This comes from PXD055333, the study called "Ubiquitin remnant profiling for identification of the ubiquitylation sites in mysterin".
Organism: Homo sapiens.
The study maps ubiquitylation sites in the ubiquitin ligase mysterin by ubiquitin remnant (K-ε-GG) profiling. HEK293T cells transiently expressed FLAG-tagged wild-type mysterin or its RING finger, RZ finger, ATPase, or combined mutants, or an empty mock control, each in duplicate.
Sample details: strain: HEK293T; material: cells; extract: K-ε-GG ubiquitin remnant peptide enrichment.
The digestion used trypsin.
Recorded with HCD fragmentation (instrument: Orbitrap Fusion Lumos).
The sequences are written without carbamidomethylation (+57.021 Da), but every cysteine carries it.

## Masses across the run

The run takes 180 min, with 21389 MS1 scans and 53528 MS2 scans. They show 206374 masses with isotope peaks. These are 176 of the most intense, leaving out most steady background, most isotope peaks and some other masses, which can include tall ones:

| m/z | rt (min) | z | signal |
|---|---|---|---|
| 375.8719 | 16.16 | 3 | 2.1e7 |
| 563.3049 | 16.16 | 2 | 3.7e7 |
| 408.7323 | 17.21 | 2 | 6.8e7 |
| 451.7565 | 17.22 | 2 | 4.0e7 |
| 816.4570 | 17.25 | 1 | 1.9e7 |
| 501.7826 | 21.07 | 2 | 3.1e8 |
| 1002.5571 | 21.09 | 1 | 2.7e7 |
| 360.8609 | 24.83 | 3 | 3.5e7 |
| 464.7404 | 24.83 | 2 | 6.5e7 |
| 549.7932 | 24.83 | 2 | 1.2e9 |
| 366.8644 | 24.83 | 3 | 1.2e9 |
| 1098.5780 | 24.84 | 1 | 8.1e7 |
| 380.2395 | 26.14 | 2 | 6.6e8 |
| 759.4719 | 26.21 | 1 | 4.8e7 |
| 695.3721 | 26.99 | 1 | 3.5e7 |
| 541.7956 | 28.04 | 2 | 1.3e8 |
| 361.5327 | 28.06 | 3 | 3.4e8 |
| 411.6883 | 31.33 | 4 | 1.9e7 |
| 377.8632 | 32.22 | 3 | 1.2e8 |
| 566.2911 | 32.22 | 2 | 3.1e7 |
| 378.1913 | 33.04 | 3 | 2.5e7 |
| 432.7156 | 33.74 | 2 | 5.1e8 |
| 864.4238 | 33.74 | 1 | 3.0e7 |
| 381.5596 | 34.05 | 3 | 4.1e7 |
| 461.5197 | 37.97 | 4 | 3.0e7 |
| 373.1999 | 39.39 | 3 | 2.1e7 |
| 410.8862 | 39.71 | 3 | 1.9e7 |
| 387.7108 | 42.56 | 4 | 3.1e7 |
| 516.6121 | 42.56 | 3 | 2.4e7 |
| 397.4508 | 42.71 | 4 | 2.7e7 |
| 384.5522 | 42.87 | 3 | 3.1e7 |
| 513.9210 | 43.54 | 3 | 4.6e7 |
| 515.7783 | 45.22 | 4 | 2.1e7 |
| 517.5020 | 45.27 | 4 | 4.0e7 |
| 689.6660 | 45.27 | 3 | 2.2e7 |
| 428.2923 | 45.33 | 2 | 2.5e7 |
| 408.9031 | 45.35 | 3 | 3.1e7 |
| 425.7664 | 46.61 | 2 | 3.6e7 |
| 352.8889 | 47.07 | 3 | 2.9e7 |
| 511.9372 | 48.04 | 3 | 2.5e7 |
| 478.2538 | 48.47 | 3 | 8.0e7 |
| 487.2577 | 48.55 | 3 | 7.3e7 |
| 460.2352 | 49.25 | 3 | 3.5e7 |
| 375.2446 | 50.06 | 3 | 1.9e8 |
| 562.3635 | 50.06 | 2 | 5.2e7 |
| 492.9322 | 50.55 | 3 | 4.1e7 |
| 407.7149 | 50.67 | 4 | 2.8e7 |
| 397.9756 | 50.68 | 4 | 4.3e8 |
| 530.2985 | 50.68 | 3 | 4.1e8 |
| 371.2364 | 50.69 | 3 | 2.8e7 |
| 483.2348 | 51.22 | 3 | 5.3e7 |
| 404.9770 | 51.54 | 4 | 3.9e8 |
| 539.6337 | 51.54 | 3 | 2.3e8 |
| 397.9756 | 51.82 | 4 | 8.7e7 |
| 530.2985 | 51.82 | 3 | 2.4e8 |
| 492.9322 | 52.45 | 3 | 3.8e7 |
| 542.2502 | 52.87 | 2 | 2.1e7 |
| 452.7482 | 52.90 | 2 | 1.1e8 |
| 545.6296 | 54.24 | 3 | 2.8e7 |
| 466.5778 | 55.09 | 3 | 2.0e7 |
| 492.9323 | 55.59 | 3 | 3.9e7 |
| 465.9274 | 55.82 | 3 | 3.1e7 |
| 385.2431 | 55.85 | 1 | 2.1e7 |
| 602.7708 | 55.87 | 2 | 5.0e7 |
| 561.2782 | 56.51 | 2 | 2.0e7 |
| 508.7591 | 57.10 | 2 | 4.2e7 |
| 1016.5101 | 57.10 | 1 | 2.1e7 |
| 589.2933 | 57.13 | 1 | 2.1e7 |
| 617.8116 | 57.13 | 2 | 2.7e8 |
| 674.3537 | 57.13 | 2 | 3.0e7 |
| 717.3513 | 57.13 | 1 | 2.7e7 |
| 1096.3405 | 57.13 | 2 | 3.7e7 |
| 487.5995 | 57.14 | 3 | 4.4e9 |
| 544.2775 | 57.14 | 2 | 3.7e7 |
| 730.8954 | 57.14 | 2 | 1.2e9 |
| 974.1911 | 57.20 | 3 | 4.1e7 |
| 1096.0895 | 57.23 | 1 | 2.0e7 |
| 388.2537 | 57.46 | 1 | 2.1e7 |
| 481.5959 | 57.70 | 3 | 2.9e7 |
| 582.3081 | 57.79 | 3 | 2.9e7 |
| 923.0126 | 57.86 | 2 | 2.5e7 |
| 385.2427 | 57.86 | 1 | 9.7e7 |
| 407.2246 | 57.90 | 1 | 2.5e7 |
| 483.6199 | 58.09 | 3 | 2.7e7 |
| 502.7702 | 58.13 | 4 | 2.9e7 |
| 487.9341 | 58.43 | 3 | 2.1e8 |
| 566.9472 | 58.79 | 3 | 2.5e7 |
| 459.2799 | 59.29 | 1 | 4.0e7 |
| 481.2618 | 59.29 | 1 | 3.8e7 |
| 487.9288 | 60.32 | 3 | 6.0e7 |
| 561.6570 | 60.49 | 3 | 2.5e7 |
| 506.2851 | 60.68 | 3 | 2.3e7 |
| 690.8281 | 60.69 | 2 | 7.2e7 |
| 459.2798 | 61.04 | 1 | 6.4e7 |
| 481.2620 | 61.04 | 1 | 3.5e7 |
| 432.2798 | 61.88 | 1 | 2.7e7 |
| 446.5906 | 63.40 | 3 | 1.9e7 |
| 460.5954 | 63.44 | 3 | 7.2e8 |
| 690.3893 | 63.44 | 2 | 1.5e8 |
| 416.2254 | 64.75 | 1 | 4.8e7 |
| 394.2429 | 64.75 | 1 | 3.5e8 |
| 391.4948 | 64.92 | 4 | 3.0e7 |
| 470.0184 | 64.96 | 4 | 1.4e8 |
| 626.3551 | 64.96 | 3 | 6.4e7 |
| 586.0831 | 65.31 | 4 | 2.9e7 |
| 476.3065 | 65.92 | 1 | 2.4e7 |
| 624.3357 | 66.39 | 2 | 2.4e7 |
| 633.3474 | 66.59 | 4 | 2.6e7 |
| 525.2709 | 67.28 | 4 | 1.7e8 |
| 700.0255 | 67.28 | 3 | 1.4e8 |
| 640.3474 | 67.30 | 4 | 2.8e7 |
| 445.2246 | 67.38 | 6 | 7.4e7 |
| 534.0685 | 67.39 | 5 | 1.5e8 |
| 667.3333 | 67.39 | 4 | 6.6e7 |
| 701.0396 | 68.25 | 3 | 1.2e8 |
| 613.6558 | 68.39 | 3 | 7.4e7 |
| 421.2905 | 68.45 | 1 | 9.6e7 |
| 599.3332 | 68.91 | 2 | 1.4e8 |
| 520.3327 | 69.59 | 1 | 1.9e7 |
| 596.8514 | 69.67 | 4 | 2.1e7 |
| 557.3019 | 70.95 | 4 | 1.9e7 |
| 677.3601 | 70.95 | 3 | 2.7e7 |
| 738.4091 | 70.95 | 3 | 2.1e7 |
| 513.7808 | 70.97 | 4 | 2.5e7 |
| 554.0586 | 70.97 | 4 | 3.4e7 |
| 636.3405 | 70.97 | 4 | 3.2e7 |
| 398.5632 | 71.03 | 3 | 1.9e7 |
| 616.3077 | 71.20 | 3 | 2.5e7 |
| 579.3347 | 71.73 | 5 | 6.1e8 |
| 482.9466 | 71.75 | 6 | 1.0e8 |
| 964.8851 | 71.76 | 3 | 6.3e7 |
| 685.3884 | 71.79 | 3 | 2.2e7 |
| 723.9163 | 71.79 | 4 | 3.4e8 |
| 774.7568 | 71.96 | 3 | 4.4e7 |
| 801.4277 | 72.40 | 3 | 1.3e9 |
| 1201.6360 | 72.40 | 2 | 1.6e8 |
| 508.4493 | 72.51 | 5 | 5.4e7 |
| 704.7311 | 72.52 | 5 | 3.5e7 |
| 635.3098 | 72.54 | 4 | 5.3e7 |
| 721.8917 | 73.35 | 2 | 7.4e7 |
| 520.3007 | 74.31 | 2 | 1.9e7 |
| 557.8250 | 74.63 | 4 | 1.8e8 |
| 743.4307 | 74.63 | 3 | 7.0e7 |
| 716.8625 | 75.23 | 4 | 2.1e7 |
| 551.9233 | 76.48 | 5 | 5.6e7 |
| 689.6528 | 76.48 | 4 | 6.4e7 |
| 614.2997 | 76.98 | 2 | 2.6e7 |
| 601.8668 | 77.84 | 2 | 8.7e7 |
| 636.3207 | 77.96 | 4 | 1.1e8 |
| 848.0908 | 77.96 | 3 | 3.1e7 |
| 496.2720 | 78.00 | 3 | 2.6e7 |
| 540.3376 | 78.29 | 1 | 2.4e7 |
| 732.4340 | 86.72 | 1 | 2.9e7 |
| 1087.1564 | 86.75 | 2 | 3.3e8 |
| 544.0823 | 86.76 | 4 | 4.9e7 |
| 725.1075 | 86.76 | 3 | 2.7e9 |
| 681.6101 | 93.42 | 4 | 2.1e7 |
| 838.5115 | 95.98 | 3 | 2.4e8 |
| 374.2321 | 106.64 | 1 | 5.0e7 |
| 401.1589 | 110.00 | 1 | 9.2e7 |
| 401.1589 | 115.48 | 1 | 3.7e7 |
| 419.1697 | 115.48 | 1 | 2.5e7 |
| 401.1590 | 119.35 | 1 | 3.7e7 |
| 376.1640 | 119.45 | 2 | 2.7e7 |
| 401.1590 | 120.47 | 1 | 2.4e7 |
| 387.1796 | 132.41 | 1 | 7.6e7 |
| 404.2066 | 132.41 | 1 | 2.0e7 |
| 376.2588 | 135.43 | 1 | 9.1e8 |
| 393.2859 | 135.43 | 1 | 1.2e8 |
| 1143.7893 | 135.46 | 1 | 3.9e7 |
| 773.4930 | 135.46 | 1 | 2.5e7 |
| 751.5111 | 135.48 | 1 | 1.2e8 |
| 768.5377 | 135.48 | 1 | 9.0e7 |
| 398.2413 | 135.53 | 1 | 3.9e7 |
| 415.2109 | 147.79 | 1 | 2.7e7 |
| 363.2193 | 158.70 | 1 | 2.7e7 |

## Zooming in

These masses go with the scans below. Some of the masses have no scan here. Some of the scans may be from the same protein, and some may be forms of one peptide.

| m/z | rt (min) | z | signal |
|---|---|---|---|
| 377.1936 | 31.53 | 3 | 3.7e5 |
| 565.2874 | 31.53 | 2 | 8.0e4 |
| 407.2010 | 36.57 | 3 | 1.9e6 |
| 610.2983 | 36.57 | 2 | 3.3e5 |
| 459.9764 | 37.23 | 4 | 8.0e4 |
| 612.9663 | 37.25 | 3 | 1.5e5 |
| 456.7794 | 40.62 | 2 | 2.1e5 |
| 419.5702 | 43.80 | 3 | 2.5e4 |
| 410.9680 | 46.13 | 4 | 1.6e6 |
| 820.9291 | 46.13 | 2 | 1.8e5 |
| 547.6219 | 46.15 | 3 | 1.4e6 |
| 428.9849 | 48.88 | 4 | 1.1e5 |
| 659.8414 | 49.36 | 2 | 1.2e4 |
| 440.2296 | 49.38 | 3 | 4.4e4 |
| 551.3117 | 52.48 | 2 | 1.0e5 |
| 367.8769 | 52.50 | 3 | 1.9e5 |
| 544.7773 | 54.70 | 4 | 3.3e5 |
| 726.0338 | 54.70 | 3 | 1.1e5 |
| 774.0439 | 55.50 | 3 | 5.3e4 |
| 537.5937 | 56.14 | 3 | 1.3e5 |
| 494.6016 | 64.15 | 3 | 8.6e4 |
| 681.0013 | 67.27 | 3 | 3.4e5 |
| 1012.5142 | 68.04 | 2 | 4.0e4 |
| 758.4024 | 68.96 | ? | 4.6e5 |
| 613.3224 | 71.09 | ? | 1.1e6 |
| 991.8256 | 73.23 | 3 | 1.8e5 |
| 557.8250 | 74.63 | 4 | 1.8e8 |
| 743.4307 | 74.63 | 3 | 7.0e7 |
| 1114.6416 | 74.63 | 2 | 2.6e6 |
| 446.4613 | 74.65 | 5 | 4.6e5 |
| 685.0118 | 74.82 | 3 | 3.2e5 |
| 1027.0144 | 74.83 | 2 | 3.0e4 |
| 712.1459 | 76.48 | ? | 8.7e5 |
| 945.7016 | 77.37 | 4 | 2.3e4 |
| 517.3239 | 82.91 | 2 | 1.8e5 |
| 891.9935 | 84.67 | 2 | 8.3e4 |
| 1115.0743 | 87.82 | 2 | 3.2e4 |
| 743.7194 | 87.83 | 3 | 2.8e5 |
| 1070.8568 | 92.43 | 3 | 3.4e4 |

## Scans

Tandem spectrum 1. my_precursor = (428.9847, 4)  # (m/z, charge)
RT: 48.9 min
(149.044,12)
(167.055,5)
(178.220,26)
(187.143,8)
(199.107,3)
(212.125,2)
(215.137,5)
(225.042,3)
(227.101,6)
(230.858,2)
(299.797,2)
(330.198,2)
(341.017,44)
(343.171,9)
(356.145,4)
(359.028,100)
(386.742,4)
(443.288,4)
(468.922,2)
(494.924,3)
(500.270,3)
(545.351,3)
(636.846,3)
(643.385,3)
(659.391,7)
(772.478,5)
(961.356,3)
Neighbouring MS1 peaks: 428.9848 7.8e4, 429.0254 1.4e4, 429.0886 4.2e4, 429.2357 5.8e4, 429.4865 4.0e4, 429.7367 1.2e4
Top candidate: LTPEEEEILNK(+114.04)KR, 50%; LTPEEEEILNKK(+114.04)R, 45%
Protein: Small ribosomal subunit protein eS8 (RPS8, P62241)
Annotated peaks under the best match:
(149.044,12) "?"
(167.055,5) "?"
(178.220,26) "?"
(187.143,8) "a2"
(199.107,3) "?"
(212.125,2) "?"
(215.137,5) "b2"
(225.042,3) "?"
(227.101,6) "?"
(230.858,2) "?"
(299.797,2) "?"
(330.198,2) "y4(2+)"
(341.017,44) "?"
(343.171,9) "?"
(356.145,4) "?"
(359.028,100) "?"
(386.742,4) "y5(2+)"
(443.288,4) "y6(2+)"
(468.922,2) "?"
(494.924,3) "?"
(500.270,3) "y11(3+)"
(545.351,3) "y3"
(636.846,3) "y9(2+)"
(643.385,3) "?"
(659.391,7) "y4"
(772.478,5) "y5"
(961.356,3) "?"

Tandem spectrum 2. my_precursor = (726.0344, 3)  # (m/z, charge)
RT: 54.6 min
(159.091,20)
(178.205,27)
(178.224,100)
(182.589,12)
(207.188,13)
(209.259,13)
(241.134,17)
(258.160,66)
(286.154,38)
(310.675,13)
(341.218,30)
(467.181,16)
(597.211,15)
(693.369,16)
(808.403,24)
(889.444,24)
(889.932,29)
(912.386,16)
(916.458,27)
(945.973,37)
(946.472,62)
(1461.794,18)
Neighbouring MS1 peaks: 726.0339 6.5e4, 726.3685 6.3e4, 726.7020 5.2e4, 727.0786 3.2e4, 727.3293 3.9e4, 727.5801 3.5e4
Top candidate: WVIYNDQK(+114.04)VCASEKPPK, 90%
Protein: Ubiquitin carboxyl-terminal hydrolase 5 (USP5, P45974)
Annotated peaks:
(159.091,20) "imm W"
(178.205,27) "?"
(178.224,100) "?"
(182.589,12) "?"
(207.188,13) "?"
(209.259,13) "?"
(241.134,17) "?"
(258.160,66) "a2"
(286.154,38) "b2"
(310.675,13) "?"
(341.218,30) "y3"
(467.181,16) "?"
(597.211,15) "?"
(693.369,16) "y11(2+)"
(808.403,24) "?"
(889.444,24) "y14(2+)"
(889.932,29) "?"
(912.386,16) "?"
(916.458,27) "y8"
(945.973,37) "y15(2+)"
(946.472,62) "y15(2+)+i"
(1461.794,18) "?"

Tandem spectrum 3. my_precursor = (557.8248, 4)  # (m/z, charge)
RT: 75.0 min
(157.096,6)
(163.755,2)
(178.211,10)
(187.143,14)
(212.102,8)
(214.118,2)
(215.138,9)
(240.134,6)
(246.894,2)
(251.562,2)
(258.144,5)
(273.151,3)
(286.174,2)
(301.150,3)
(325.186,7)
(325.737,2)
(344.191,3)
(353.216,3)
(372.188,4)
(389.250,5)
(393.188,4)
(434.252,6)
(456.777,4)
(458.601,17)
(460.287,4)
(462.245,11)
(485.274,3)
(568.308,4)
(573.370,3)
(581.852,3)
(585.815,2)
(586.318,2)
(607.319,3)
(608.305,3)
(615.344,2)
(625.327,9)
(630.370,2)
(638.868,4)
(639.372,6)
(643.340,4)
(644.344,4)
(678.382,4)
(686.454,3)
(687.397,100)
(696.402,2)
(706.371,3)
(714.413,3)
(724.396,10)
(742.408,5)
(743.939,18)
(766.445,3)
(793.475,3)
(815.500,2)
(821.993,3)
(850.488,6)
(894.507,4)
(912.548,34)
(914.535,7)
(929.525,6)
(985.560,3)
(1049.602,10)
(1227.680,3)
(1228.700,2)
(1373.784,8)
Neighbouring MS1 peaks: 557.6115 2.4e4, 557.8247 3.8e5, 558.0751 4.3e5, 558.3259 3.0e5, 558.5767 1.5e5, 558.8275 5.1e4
Top candidate: GVTIASGGVLPNIHPELLAK(+114.04)K, 99%
Protein: Core histone macro-H2A.1 (MACROH2A1, O75367)
Annotated peaks:
(157.096,6) "b2"
(163.755,2) "?"
(178.211,10) "?"
(187.143,14) "internal TI-28"
(212.102,8) "internal PN"
(214.118,2) "internal GGV"
(215.138,9) "internal TI"
(240.134,6) "b3-18"
(246.894,2) "?"
(251.562,2) "?"
(258.144,5) "b3"
(273.151,3) "?"
(286.174,2) "internal TIA"
(301.150,3) "internal SGGV"
(325.186,7) "internal LPN"
(325.737,2) "?"
(344.191,3) "?"
(353.216,3) "b4-18"
(372.188,4) "?"
(389.250,5) "y2"
(393.188,4) "?"
(434.252,6) "?"
(456.777,4) "y7(2+)"
(458.601,17) "y11(3+)"
(460.287,4) "y3"
(462.245,11) "internal PNIH"
(485.274,3) "?"
(568.308,4) "b7-18"
(573.370,3) "y4"
(581.852,3) "y9(2+)"
(585.815,2) "?"
(586.318,2) "b7"
(607.319,3) "?"
(608.305,3) "?"
(615.344,2) "a8"
(625.327,9) "b8-18"
(630.370,2) "?"
(638.868,4) "y10(2+)"
(639.372,6) "y10(2+)+i"
(643.340,4) "b8"
(644.344,4) "?"
(678.382,4) "?"
(686.454,3) "y5"
(687.397,100) "y11(2+)"
(696.402,2) "?"
(706.371,3) "?"
(714.413,3) "a9"
(724.396,10) "b9-18"
(742.408,5) "b9"
(743.939,18) "y12(2+)"
(766.445,3) "internal PELLAK(+114.04)"
(793.475,3) "y13(2+)"
(815.500,2) "y6"
(821.993,3) "y14(2+)"
(850.488,6) "y15(2+)"
(894.507,4) "?"
(912.548,34) "y7"
(914.535,7) "?"
(929.525,6) "y17(2+)"
(985.560,3) "?"
(1049.602,10) "y8"
(1227.680,3) "?"
(1228.700,2) "?"
(1373.784,8) "y11"

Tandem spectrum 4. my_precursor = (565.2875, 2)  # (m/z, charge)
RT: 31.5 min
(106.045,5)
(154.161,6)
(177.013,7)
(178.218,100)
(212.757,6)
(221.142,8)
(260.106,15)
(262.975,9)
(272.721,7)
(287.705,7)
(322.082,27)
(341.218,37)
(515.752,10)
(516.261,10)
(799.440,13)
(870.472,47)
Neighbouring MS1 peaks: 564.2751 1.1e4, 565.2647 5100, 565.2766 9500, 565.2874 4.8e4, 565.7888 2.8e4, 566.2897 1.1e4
Top candidate: VCASEK(+114.04)PPK, 99%
Protein: Ubiquitin carboxyl-terminal hydrolase 5 (USP5, P45974)
Annotated peaks:
(106.045,5) "?"
(154.161,6) "?"
(177.013,7) "?"
(178.218,100) "?"
(212.757,6) "?"
(221.142,8) "?"
(260.106,15) "b2"
(262.975,9) "?"
(272.721,7) "?"
(287.705,7) "?"
(322.082,27) "?"
(341.218,37) "y3"
(515.752,10) "y8(2+)"
(516.261,10) "?"
(799.440,13) "y6"
(870.472,47) "y7"

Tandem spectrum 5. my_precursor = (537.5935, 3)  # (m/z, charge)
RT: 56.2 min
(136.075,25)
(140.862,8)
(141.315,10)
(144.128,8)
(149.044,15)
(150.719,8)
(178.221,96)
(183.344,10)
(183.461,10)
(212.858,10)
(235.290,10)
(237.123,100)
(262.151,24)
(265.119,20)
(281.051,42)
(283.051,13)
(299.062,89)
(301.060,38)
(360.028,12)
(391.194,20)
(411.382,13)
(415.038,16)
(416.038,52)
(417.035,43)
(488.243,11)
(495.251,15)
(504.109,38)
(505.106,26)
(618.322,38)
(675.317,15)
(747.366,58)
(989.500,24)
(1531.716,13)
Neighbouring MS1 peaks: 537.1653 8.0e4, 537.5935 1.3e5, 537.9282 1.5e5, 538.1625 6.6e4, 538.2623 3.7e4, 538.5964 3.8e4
Top candidate: TYEDIK(+114.04)ENLESR, 99%
Protein: 3-mercaptopyruvate sulfurtransferase (MPST, P25325)
Annotated peaks:
(136.075,25) "imm Y"
(140.862,8) "?"
(141.315,10) "?"
(144.128,8) "?"
(149.044,15) "?"
(150.719,8) "?"
(178.221,96) "?"
(183.344,10) "?"
(183.461,10) "?"
(212.858,10) "?"
(235.290,10) "?"
(237.123,100) "a2"
(262.151,24) "y2"
(265.119,20) "b2"
(281.051,42) "?"
(283.051,13) "?"
(299.062,89) "?"
(301.060,38) "?"
(360.028,12) "?"
(391.194,20) "y3"
(411.382,13) "?"
(415.038,16) "?"
(416.038,52) "?"
(417.035,43) "?"
(488.243,11) "?"
(495.251,15) "y7(2+)"
(504.109,38) "?"
(505.106,26) "?"
(618.322,38) "y5"
(675.317,15) "b10(2+)"
(747.366,58) "y6"
(989.500,24) "y7"
(1531.716,13) "?"

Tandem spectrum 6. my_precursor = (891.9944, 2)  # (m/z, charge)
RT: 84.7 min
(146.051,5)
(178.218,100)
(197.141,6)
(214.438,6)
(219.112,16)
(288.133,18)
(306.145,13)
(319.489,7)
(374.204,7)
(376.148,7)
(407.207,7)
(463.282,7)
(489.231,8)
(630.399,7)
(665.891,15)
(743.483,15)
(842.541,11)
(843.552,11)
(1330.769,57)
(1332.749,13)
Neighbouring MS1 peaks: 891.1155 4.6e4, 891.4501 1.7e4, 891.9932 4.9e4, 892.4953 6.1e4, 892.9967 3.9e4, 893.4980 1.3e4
Top candidate: FASFPDYLVIQIK(+114.04)K, 85%
Protein: Ubiquitin carboxyl-terminal hydrolase 5 (USP5, P45974)
Annotated peaks:
(146.051,5) "?"
(178.218,100) "?"
(197.141,6) "?"
(214.438,6) "?"
(219.112,16) "b2"
(288.133,18) "b3-18"
(306.145,13) "b3"
(319.489,7) "?"
(374.204,7) "?"
(376.148,7) "internal PDY"
(407.207,7) "?"
(463.282,7) "?"
(489.231,8) "internal PDYL"
(630.399,7) "y4"
(665.891,15) "y10(2+)"
(743.483,15) "y5"
(842.541,11) "y6"
(843.552,11) "y6+i"
(1330.769,57) "y10"
(1332.749,13) "?"

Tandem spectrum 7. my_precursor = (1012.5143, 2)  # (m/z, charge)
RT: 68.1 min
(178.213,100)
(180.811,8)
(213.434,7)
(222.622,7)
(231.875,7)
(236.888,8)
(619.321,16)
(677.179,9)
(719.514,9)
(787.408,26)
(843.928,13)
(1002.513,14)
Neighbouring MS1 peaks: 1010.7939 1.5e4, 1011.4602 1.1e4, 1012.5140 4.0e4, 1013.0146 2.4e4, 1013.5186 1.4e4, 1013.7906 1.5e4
Top candidate: (-17.03)-QNLPLSSGK(+114.04)SQPAPAEFR, 60%
Protein: 3-mercaptopyruvate sulfurtransferase (MPST, P25325), if the peptide is right
Annotated peaks:
(178.213,100) "?"
(180.811,8) "?"
(213.434,7) "?"
(222.622,7) "?"
(231.875,7) "?"
(236.888,8) "?"
(619.321,16) "y5"
(677.179,9) "?"
(719.514,9) "?"
(787.408,26) "y7"
(843.928,13) "?"
(1002.513,14) "y9"

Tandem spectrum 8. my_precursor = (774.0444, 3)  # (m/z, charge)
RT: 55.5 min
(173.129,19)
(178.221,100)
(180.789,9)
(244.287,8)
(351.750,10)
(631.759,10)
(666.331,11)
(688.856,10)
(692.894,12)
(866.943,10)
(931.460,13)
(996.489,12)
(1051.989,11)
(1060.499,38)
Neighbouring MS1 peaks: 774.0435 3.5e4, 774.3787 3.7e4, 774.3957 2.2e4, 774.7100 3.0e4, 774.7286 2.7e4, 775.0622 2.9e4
Top candidate: TVEEEDQIFLDGQENK(+114.04)RR, 60%
Protein: Nuclear envelope pore membrane protein POM 121 (POM121, Q96HA1) (or a close relative), if the peptide is right
Annotated peaks:
(173.129,19) "a2"
(178.221,100) "?"
(180.789,9) "?"
(244.287,8) "?"
(351.750,10) "?"
(631.759,10) "?"
(666.331,11) "?"
(688.856,10) "y10(2+)"
(692.894,12) "?"
(866.943,10) "y13(2+)"
(931.460,13) "y14(2+)"
(996.489,12) "?"
(1051.989,11) "y16-17(2+)"
(1060.499,38) "y16(2+)"

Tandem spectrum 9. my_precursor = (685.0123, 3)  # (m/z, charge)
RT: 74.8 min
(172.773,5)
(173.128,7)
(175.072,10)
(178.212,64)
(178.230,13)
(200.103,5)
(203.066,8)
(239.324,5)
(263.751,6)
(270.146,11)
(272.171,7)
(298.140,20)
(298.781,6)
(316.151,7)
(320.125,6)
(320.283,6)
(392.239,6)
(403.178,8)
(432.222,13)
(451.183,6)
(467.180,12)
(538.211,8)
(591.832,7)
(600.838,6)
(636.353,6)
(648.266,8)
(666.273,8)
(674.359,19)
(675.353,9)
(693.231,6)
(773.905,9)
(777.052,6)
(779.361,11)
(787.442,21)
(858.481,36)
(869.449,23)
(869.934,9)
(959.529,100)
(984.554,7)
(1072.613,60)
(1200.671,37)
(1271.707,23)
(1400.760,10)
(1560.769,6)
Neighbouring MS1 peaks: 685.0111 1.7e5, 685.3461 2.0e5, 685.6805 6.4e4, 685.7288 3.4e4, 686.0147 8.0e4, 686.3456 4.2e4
Top candidate: DSISSYEAQITALK(+114.04)QER, 99%
Protein: Rab GTPase-binding effector protein 2 (RABEP2, Q9H5N1)
Annotated peaks:
(172.773,5) "?"
(173.128,7) "?"
(175.072,10) "a2"
(178.212,64) "?"
(178.230,13) "?"
(200.103,5) "internal AQ"
(203.066,8) "b2"
(239.324,5) "?"
(263.751,6) "?"
(270.146,11) "?"
(272.171,7) "?"
(298.140,20) "b3-18"
(298.781,6) "?"
(316.151,7) "b3"
(320.125,6) "?"
(320.283,6) "?"
(392.239,6) "?"
(403.178,8) "b4"
(432.222,13) "y3"
(451.183,6) "internal SYEA"
(467.180,12) "internal SSYE"
(538.211,8) "?"
(591.832,7) "y9-18(2+)"
(600.838,6) "y9(2+)"
(636.353,6) "y10(2+)"
(648.266,8) "?"
(666.273,8) "?"
(674.359,19) "y4"
(675.353,9) "?"
(693.231,6) "?"
(773.905,9) "y12-17(2+)"
(777.052,6) "?"
(779.361,11) "?"
(787.442,21) "y5"
(858.481,36) "y6"
(869.449,23) "y14(2+)"
(869.934,9) "?"
(959.529,100) "y7"
(984.554,7) "?"
(1072.613,60) "y8"
(1200.671,37) "y9"
(1271.707,23) "y10"
(1400.760,10) "y11"
(1560.769,6) "?"

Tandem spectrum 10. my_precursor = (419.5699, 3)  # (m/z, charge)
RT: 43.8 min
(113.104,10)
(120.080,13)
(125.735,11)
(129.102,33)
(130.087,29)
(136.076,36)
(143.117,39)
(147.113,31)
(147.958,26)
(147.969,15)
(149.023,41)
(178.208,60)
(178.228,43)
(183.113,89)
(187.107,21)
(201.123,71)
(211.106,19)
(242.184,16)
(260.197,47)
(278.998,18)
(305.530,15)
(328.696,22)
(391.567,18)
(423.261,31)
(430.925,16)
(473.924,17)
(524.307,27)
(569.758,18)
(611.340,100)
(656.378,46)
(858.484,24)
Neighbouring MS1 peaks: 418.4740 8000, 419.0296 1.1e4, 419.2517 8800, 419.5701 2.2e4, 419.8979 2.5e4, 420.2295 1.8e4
Top candidate: no peptide assigned

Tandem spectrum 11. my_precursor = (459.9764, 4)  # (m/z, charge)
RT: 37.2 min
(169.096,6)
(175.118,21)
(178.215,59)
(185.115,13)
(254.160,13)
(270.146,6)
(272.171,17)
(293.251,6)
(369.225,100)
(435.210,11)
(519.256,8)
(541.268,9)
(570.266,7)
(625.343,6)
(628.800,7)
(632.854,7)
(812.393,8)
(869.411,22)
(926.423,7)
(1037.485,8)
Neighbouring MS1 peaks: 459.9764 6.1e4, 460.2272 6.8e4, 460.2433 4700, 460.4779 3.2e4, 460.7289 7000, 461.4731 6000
Top candidate: RPK(+114.04)EEDPATGTGDPPR, 99%
Protein: Ubiquitin carboxyl-terminal hydrolase 5 (USP5, P45974)
Annotated peaks:
(169.096,6) "internal PA"
(175.118,21) "y1"
(178.215,59) "?"
(185.115,13) "y3(2+)"
(254.160,13) "b2"
(270.146,6) "internal PAT"
(272.171,17) "y2"
(293.251,6) "?"
(369.225,100) "y3"
(435.210,11) "b6(2+)"
(519.256,8) "b8(2+)"
(541.268,9) "y5"
(570.266,7) "?"
(625.343,6) "b4"
(628.800,7) "?"
(632.854,7) "?"
(812.393,8) "?"
(869.411,22) "b6"
(926.423,7) "?"
(1037.485,8) "b8"

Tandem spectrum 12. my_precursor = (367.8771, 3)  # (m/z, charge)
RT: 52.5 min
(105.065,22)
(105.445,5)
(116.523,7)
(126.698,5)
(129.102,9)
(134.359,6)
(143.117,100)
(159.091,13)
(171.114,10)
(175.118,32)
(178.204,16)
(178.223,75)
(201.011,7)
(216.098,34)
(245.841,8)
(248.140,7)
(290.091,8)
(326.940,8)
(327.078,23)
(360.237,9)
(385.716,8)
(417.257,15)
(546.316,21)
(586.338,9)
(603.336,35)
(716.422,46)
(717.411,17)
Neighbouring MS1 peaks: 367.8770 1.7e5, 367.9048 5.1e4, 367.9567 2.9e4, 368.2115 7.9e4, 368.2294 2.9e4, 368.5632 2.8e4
Top candidate: GISQLWK(+114.04)R, 95%
Protein: Nuclear envelope pore membrane protein POM 121 (POM121, Q96HA1) (or a close relative)
Annotated peaks:
(105.065,22) "?"
(105.445,5) "?"
(116.523,7) "?"
(126.698,5) "?"
(129.102,9) "?"
(134.359,6) "?"
(143.117,100) "a2"
(159.091,13) "imm W"
(171.114,10) "b2"
(175.118,32) "y1"
(178.204,16) "?"
(178.223,75) "?"
(201.011,7) "?"
(216.098,34) "internal SQ"
(245.841,8) "?"
(248.140,7) "?"
(290.091,8) "?"
(326.940,8) "?"
(327.078,23) "?"
(360.237,9) "?"
(385.716,8) "?"
(417.257,15) "y2"
(546.316,21) "?"
(586.338,9) "?"
(603.336,35) "y3"
(716.422,46) "y4"
(717.411,17) "?"

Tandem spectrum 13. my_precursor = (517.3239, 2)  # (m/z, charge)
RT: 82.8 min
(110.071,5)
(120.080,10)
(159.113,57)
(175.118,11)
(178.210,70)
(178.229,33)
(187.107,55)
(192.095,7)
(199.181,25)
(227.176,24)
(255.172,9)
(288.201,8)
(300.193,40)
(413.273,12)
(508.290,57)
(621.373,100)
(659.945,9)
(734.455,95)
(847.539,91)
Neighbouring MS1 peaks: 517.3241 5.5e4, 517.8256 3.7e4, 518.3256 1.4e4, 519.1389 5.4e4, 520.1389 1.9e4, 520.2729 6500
Top candidate: SVILIFSVR, 99%
Protein: YTH domain-containing protein 1 (YTHDC1, Q96MU7)
Annotated peaks:
(110.071,5) "?"
(120.080,10) "imm F"
(159.113,57) "a2"
(175.118,11) "y1"
(178.210,70) "?"
(178.229,33) "?"
(187.107,55) "b2"
(192.095,7) "?"
(199.181,25) "internal IL-28"
(227.176,24) "internal IL"
(255.172,9) "?"
(288.201,8) "?"
(300.193,40) "b3"
(413.273,12) "b4"
(508.290,57) "y4"
(621.373,100) "y5"
(659.945,9) "?"
(734.455,95) "y6"
(847.539,91) "y7"

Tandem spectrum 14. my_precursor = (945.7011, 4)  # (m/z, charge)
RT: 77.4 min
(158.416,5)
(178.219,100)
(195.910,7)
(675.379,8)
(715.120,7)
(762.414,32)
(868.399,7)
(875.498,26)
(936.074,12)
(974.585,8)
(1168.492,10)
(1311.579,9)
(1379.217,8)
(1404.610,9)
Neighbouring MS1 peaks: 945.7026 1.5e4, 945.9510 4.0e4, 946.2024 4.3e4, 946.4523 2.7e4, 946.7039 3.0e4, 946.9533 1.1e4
Top candidate: EAMEHPYFYPVVK(+114.04)EQSQPCADNAVLSSGLTAAR, 60%
Protein: Casein kinase II subunit alpha' (CSNK2A2, P19784), if the peptide is right
Annotated peaks:
(158.416,5) "?"
(178.219,100) "?"
(195.910,7) "?"
(675.379,8) "y7"
(715.120,7) "?"
(762.414,32) "y8"
(868.399,7) "?"
(875.498,26) "y9"
(936.074,12) "b23(3+)"
(974.585,8) "?"
(1168.492,10) "b9"
(1311.579,9) "?"
(1379.217,8) "?"
(1404.610,9) "?"

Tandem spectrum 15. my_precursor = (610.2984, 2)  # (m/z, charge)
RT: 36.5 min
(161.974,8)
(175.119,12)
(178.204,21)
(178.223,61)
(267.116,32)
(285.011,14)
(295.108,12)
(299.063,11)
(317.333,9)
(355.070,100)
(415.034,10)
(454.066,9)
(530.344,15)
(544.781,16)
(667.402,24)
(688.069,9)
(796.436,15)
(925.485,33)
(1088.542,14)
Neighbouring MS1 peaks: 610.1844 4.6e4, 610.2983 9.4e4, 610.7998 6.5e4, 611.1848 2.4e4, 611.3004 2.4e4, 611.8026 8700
Top candidate: MYEEHLK(+114.04)R, 99%
Protein: Enhancer of rudimentary homolog (ERH, P84090)
Annotated peaks:
(161.974,8) "?"
(175.119,12) "y1"
(178.204,21) "?"
(178.223,61) "?"
(267.116,32) "a2"
(285.011,14) "?"
(295.108,12) "b2"
(299.063,11) "?"
(317.333,9) "?"
(355.070,100) "?"
(415.034,10) "?"
(454.066,9) "?"
(530.344,15) "y3"
(544.781,16) "y7(2+)"
(667.402,24) "y4"
(688.069,9) "?"
(796.436,15) "y5"
(925.485,33) "y6"
(1088.542,14) "y7"

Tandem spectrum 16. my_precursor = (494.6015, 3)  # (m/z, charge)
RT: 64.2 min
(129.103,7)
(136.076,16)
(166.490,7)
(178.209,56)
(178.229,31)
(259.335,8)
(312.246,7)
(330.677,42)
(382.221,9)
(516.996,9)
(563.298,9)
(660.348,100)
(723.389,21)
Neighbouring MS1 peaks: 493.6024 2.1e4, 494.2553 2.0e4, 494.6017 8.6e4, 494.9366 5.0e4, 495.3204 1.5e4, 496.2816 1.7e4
Top candidate: KLKAAYM(+15.99)NK(+114.04)ER, 50%; K(+114.04)LKAAYM(+15.99)NKER, 5%
Protein: Meiosis-specific nuclear structural protein 1 (MNS1, Q8NEH6), if the peptide is right
Annotated peaks under the best match:
(129.103,7) "?"
(136.076,16) "imm Y"
(166.490,7) "?"
(178.209,56) "?"
(178.229,31) "?"
(259.335,8) "?"
(312.246,7) "?"
(330.677,42) "y4(2+)"
(382.221,9) "?"
(516.996,9) "?"
(563.298,9) "?"
(660.348,100) "y4"
(723.389,21) "?"

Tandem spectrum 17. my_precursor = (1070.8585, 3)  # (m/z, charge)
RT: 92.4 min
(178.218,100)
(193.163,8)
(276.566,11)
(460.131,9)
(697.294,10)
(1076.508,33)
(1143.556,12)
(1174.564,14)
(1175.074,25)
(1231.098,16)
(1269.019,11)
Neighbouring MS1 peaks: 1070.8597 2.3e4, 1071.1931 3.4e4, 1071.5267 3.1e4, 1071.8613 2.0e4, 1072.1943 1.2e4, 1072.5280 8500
Top candidate: VDYIMQLPVPM(+15.99)DAALNK(+114.04)EELLEYEEK, 50%; VDYIMQLPVPM(+15.99)DAALNKEELLEYEEK(+114.04), 5%
Protein: Ubiquitin carboxyl-terminal hydrolase 5 (USP5, P45974), if the peptide is right
Annotated peaks under the best match:
(178.218,100) "?"
(193.163,8) "?"
(276.566,11) "?"
(460.131,9) "?"
(697.294,10) "y5"
(1076.508,33) "y17(2+)"
(1143.556,12) "?"
(1174.564,14) "y19(2+)"
(1175.074,25) "y19(2+)+i"
(1231.098,16) "y20(2+)"
(1269.019,11) "?"

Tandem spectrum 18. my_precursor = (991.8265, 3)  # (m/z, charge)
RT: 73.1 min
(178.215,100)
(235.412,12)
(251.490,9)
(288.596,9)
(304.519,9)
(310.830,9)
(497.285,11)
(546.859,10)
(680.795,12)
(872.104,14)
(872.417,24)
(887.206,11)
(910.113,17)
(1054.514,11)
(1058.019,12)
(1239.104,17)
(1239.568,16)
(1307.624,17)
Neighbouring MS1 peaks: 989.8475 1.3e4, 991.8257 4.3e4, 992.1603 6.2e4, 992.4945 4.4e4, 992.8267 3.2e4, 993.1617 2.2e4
Top candidate: FVIHCNSPVWGADK(+114.04)CEELLEKTVK, 30%; FVIHCNSPVWGADKCEELLEK(+114.04)TVK, 30%
Protein: Core histone macro-H2A.1 (MACROH2A1, O75367), if the peptide is right
Annotated peaks under the best match:
(178.215,100) "?"
(235.412,12) "?"
(251.490,9) "?"
(288.596,9) "?"
(304.519,9) "?"
(310.830,9) "?"
(497.285,11) "b4"
(546.859,10) "?"
(680.795,12) "?"
(872.104,14) "?"
(872.417,24) "?"
(887.206,11) "?"
(910.113,17) "?"
(1054.514,11) "b9"
(1058.019,12) "?"
(1239.104,17) "y20(2+)"
(1239.568,16) "?"
(1307.624,17) "y21(2+)"

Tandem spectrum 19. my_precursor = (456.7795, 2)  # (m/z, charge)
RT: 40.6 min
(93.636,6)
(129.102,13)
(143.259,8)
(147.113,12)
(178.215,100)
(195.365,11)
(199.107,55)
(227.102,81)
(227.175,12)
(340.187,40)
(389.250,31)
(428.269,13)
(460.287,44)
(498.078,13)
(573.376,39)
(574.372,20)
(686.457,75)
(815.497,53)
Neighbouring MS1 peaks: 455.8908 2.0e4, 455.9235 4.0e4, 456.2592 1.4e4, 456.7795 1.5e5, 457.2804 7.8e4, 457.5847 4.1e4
Relative to scan 3, this peptide measures about 1315.73 Da lighter. The peaks in common include that scan's y2, y3, y4, y5 and y6.
Top candidate: PELLAK(+114.04)K, 98%
Protein: Core histone macro-H2A.1 (MACROH2A1, O75367) (or a close relative)
Annotated peaks:
(93.636,6) "?"
(129.102,13) "y1-18"
(143.259,8) "?"
(147.113,12) "y1"
(178.215,100) "?"
(195.365,11) "?"
(199.107,55) "a2"
(227.102,81) "b2"
(227.175,12) "internal LL"
(340.187,40) "b3"
(389.250,31) "y2"
(428.269,13) "?"
(460.287,44) "y3"
(498.078,13) "?"
(573.376,39) "y4"
(574.372,20) "?"
(686.457,75) "y5"
(815.497,53) "y6"

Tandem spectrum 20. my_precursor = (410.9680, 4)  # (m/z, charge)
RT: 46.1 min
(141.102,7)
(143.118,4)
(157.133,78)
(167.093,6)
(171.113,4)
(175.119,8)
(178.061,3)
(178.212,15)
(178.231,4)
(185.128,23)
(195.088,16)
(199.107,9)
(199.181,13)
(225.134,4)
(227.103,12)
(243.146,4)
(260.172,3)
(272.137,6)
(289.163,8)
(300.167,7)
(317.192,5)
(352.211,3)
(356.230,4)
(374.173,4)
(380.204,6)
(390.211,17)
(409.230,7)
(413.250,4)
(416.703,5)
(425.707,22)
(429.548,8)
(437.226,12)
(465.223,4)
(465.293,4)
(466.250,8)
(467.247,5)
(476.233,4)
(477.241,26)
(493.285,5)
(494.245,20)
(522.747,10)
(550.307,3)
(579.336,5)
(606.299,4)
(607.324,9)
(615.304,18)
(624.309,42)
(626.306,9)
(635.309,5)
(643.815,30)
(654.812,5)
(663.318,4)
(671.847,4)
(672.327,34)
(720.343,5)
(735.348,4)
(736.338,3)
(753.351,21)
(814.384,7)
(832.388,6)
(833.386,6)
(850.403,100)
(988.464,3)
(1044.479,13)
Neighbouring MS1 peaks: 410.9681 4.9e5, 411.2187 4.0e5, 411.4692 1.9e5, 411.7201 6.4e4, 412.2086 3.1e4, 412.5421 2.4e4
Top candidate: ALIGK(+114.04)GHPEFSTNR, 99%
Protein: Ubiquitin carboxyl-terminal hydrolase 5 (USP5, P45974)
Annotated peaks:
(141.102,7) "?"
(143.118,4) "internal IG-28"
(157.133,78) "a2"
(167.093,6) "internal GH-28"
(171.113,4) "internal IG"
(175.119,8) "y1"
(178.061,3) "?"
(178.212,15) "?"
(178.231,4) "?"
(185.128,23) "b2"
(195.088,16) "internal GH"
(199.107,9) "internal PE-28"
(199.181,13) "?"
(225.134,4) "?"
(227.103,12) "internal PE"
(243.146,4) "?"
(260.172,3) "?"
(272.137,6) "y2-17"
(289.163,8) "y2"
(300.167,7) "internal GK(+114.04)"
(317.192,5) "?"
(352.211,3) "?"
(356.230,4) "?"
(374.173,4) "internal PEF"
(380.204,6) "?"
(390.211,17) "y3"
(409.230,7) "?"
(413.250,4) "internal IGK(+114.04)"
(416.703,5) "y7-18(2+)"
(425.707,22) "y7(2+)"
(429.548,8) "y10(3+)"
(437.226,12) "internal K(+114.04)GH"
(465.223,4) "?"
(465.293,4) "?"
(466.250,8) "?"
(467.247,5) "?"
(476.233,4) "?"
(477.241,26) "y4"
(493.285,5) "?"
(494.245,20) "internal GK(+114.04)GH"
(522.747,10) "y9(2+)"
(550.307,3) "?"
(579.336,5) "?"
(606.299,4) "y5-18"
(607.324,9) "?"
(615.304,18) "?"
(624.309,42) "y5"
(626.306,9) "?"
(635.309,5) "y10-17(2+)"
(643.815,30) "y10(2+)"
(654.812,5) "?"
(663.318,4) "y11-18(2+)"
(671.847,4) "?"
(672.327,34) "y11(2+)"
(720.343,5) "?"
(735.348,4) "y6-18"
(736.338,3) "y6-17"
(753.351,21) "y6"
(814.384,7) "?"
(832.388,6) "y7-18"
(833.386,6) "y7-17"
(850.403,100) "y7"
(988.464,3) "?"
(1044.479,13) "y9"

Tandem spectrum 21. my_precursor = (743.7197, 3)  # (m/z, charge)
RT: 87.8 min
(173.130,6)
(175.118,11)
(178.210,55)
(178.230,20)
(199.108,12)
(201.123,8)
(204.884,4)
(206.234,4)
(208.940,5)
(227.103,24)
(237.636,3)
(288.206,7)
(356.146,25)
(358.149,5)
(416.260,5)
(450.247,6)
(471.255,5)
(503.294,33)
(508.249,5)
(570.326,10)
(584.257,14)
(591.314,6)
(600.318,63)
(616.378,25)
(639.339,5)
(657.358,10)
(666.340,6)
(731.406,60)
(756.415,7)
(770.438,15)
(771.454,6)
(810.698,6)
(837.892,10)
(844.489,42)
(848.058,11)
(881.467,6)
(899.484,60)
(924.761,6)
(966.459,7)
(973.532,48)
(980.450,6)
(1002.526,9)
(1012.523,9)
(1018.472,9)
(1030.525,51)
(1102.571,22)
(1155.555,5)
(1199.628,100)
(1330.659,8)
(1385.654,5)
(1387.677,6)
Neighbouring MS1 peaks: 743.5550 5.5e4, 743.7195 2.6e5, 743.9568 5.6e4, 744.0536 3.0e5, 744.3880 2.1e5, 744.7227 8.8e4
Top candidate: K(+114.04)LDVSIEMPEELDISQLR, 99%
Protein: Ubiquitin carboxyl-terminal hydrolase 5 (USP5, P45974)
Annotated peaks:
(173.130,6) "internal SI-28"
(175.118,11) "y1"
(178.210,55) "?"
(178.230,20) "?"
(199.108,12) "internal PE-28"
(201.123,8) "internal SI"
(204.884,4) "?"
(206.234,4) "?"
(208.940,5) "?"
(227.103,24) "internal PE"
(237.636,3) "?"
(288.206,7) "y2"
(356.146,25) "internal PEE"
(358.149,5) "?"
(416.260,5) "y3"
(450.247,6) "b7(2+)"
(471.255,5) "b3"
(503.294,33) "y4"
(508.249,5) "?"
(570.326,10) "b4"
(584.257,14) "internal PEELD"
(591.314,6) "y10-18(2+)"
(600.318,63) "y10(2+)"
(616.378,25) "y5"
(639.339,5) "?"
(657.358,10) "b5"
(666.340,6) "?"
(731.406,60) "y6"
(756.415,7) "?"
(770.438,15) "b6"
(771.454,6) "?"
(810.698,6) "?"
(837.892,10) "?"
(844.489,42) "y7"
(848.058,11) "?"
(881.467,6) "b7-18"
(899.484,60) "b7"
(924.761,6) "?"
(966.459,7) "?"
(973.532,48) "y8"
(980.450,6) "?"
(1002.526,9) "a8"
(1012.523,9) "b8-18"
(1018.472,9) "?"
(1030.525,51) "b8"
(1102.571,22) "y9"
(1155.555,5) "?"
(1199.628,100) "y10"
(1330.659,8) "y11"
(1385.654,5) "b11"
(1387.677,6) "?"

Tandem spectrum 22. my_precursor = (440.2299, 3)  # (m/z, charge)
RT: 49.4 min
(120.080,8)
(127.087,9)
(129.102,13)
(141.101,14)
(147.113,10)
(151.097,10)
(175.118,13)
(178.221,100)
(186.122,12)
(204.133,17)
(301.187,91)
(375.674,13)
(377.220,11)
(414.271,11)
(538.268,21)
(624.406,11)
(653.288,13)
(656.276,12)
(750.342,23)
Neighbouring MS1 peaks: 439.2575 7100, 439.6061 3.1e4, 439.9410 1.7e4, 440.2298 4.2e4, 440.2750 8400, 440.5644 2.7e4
Top candidate: NVK(+114.04)LPDAYER, 90%
Protein: Glucose-6-phosphate 1-dehydrogenase (G6PD, P11413)
Annotated peaks:
(120.080,8) "?"
(127.087,9) "?"
(129.102,13) "?"
(141.101,14) "?"
(147.113,10) "?"
(151.097,10) "?"
(175.118,13) "y1"
(178.221,100) "?"
(186.122,12) "a2"
(204.133,17) "?"
(301.187,91) "?"
(375.674,13) "y6(2+)"
(377.220,11) "?"
(414.271,11) "?"
(538.268,21) "?"
(624.406,11) "?"
(653.288,13) "y5"
(656.276,12) "?"
(750.342,23) "y6"

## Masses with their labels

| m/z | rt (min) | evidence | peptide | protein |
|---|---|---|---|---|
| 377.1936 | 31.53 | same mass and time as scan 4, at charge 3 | VCASEK(+114.04)PPK | USP5 |
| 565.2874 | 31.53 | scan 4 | VCASEK(+114.04)PPK | USP5 |
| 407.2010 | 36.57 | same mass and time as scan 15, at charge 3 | MYEEHLK(+114.04)R | ERH |
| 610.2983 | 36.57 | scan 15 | MYEEHLK(+114.04)R | ERH |
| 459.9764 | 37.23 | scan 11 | RPK(+114.04)EEDPATGTGDPPR | USP5 |
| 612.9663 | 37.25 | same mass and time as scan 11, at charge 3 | RPK(+114.04)EEDPATGTGDPPR | USP5 |
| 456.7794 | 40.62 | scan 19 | PELLAK(+114.04)K | MACROH2A1 (or a close relative) |
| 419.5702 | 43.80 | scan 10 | unlabelled | - |
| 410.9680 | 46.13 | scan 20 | ALIGK(+114.04)GHPEFSTNR | USP5 |
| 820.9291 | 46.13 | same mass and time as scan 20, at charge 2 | ALIGK(+114.04)GHPEFSTNR | USP5 |
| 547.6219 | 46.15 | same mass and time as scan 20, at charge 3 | ALIGK(+114.04)GHPEFSTNR | USP5 |
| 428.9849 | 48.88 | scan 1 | LTPEEEEILNK(+114.04)KR (site uncertain) | RPS8 |
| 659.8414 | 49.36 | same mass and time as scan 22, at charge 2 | NVK(+114.04)LPDAYER | G6PD |
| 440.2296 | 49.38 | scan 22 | NVK(+114.04)LPDAYER | G6PD |
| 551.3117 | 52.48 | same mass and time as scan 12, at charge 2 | GISQLWK(+114.04)R | POM121 (or a close relative) |
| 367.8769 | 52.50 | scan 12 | GISQLWK(+114.04)R | POM121 (or a close relative) |
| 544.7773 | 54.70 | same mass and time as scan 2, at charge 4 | WVIYNDQK(+114.04)VCASEKPPK | USP5 |
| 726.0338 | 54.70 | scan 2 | WVIYNDQK(+114.04)VCASEKPPK | USP5 |
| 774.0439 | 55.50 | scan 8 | TVEEEDQIFLDGQENK(+114.04)RR (uncertain) | POM121 (or a close relative), if the peptide is right |
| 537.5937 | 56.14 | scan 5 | TYEDIK(+114.04)ENLESR | MPST |
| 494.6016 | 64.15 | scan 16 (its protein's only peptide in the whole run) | KLKAAYM(+15.99)NK(+114.04)ER (uncertain) | MNS1, if the peptide is right (rests on one peptide) |
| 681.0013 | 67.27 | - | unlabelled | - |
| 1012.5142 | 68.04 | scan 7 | (-17.03)-QNLPLSSGK(+114.04)SQPAPAEFR (uncertain) | MPST, if the peptide is right |
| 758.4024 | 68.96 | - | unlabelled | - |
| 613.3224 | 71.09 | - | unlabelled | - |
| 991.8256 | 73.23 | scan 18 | FVIHCNSPVWGADK(+114.04)CEELLEKTVK (only a guess) | MACROH2A1, if the peptide is right |
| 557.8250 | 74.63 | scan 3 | GVTIASGGVLPNIHPELLAK(+114.04)K | MACROH2A1 |
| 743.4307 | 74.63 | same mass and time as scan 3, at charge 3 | GVTIASGGVLPNIHPELLAK(+114.04)K | MACROH2A1 |
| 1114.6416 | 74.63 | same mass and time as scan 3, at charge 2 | GVTIASGGVLPNIHPELLAK(+114.04)K | MACROH2A1 |
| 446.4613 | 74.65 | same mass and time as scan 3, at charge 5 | GVTIASGGVLPNIHPELLAK(+114.04)K | MACROH2A1 |
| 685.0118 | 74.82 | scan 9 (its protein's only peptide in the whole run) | DSISSYEAQITALK(+114.04)QER | RABEP2 (rests on one peptide) |
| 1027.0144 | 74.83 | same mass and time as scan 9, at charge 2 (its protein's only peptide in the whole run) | DSISSYEAQITALK(+114.04)QER | RABEP2 (rests on one peptide) |
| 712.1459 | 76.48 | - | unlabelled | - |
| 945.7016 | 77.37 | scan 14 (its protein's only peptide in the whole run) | EAMEHPYFYPVVK(+114.04)EQSQPCADNAVLSSGLTAAR (uncertain) | CSNK2A2, if the peptide is right (rests on one peptide) |
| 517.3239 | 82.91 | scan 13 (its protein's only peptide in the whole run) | SVILIFSVR | YTHDC1 (rests on one peptide) |
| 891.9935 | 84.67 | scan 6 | FASFPDYLVIQIK(+114.04)K | USP5 |
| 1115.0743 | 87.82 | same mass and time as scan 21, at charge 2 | K(+114.04)LDVSIEMPEELDISQLR | USP5 |
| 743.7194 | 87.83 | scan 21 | K(+114.04)LDVSIEMPEELDISQLR | USP5 |
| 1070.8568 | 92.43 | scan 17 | VDYIMQLPVPM(+15.99)DAALNK(+114.04)EELLEYEEK (uncertain) | USP5, if the peptide is right |

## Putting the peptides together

- Scans 2, 4, 6, 11, 20 and 21: 6 peptides of Ubiquitin carboxyl-terminal hydrolase 5 (USP5, P45974). These scans cover residues 78-93, 419-432, 562-575, 586-603 and 829-845 of its 858 residues. Scan 17 may belong here too.
- Scans 3 and 19: 2 peptides of Core histone macro-H2A.1 (MACROH2A1, O75367). These scans cover residues 97-117 of its 369 residues. 1 of the peptides could also come from a close relative. Scan 18 may belong here too.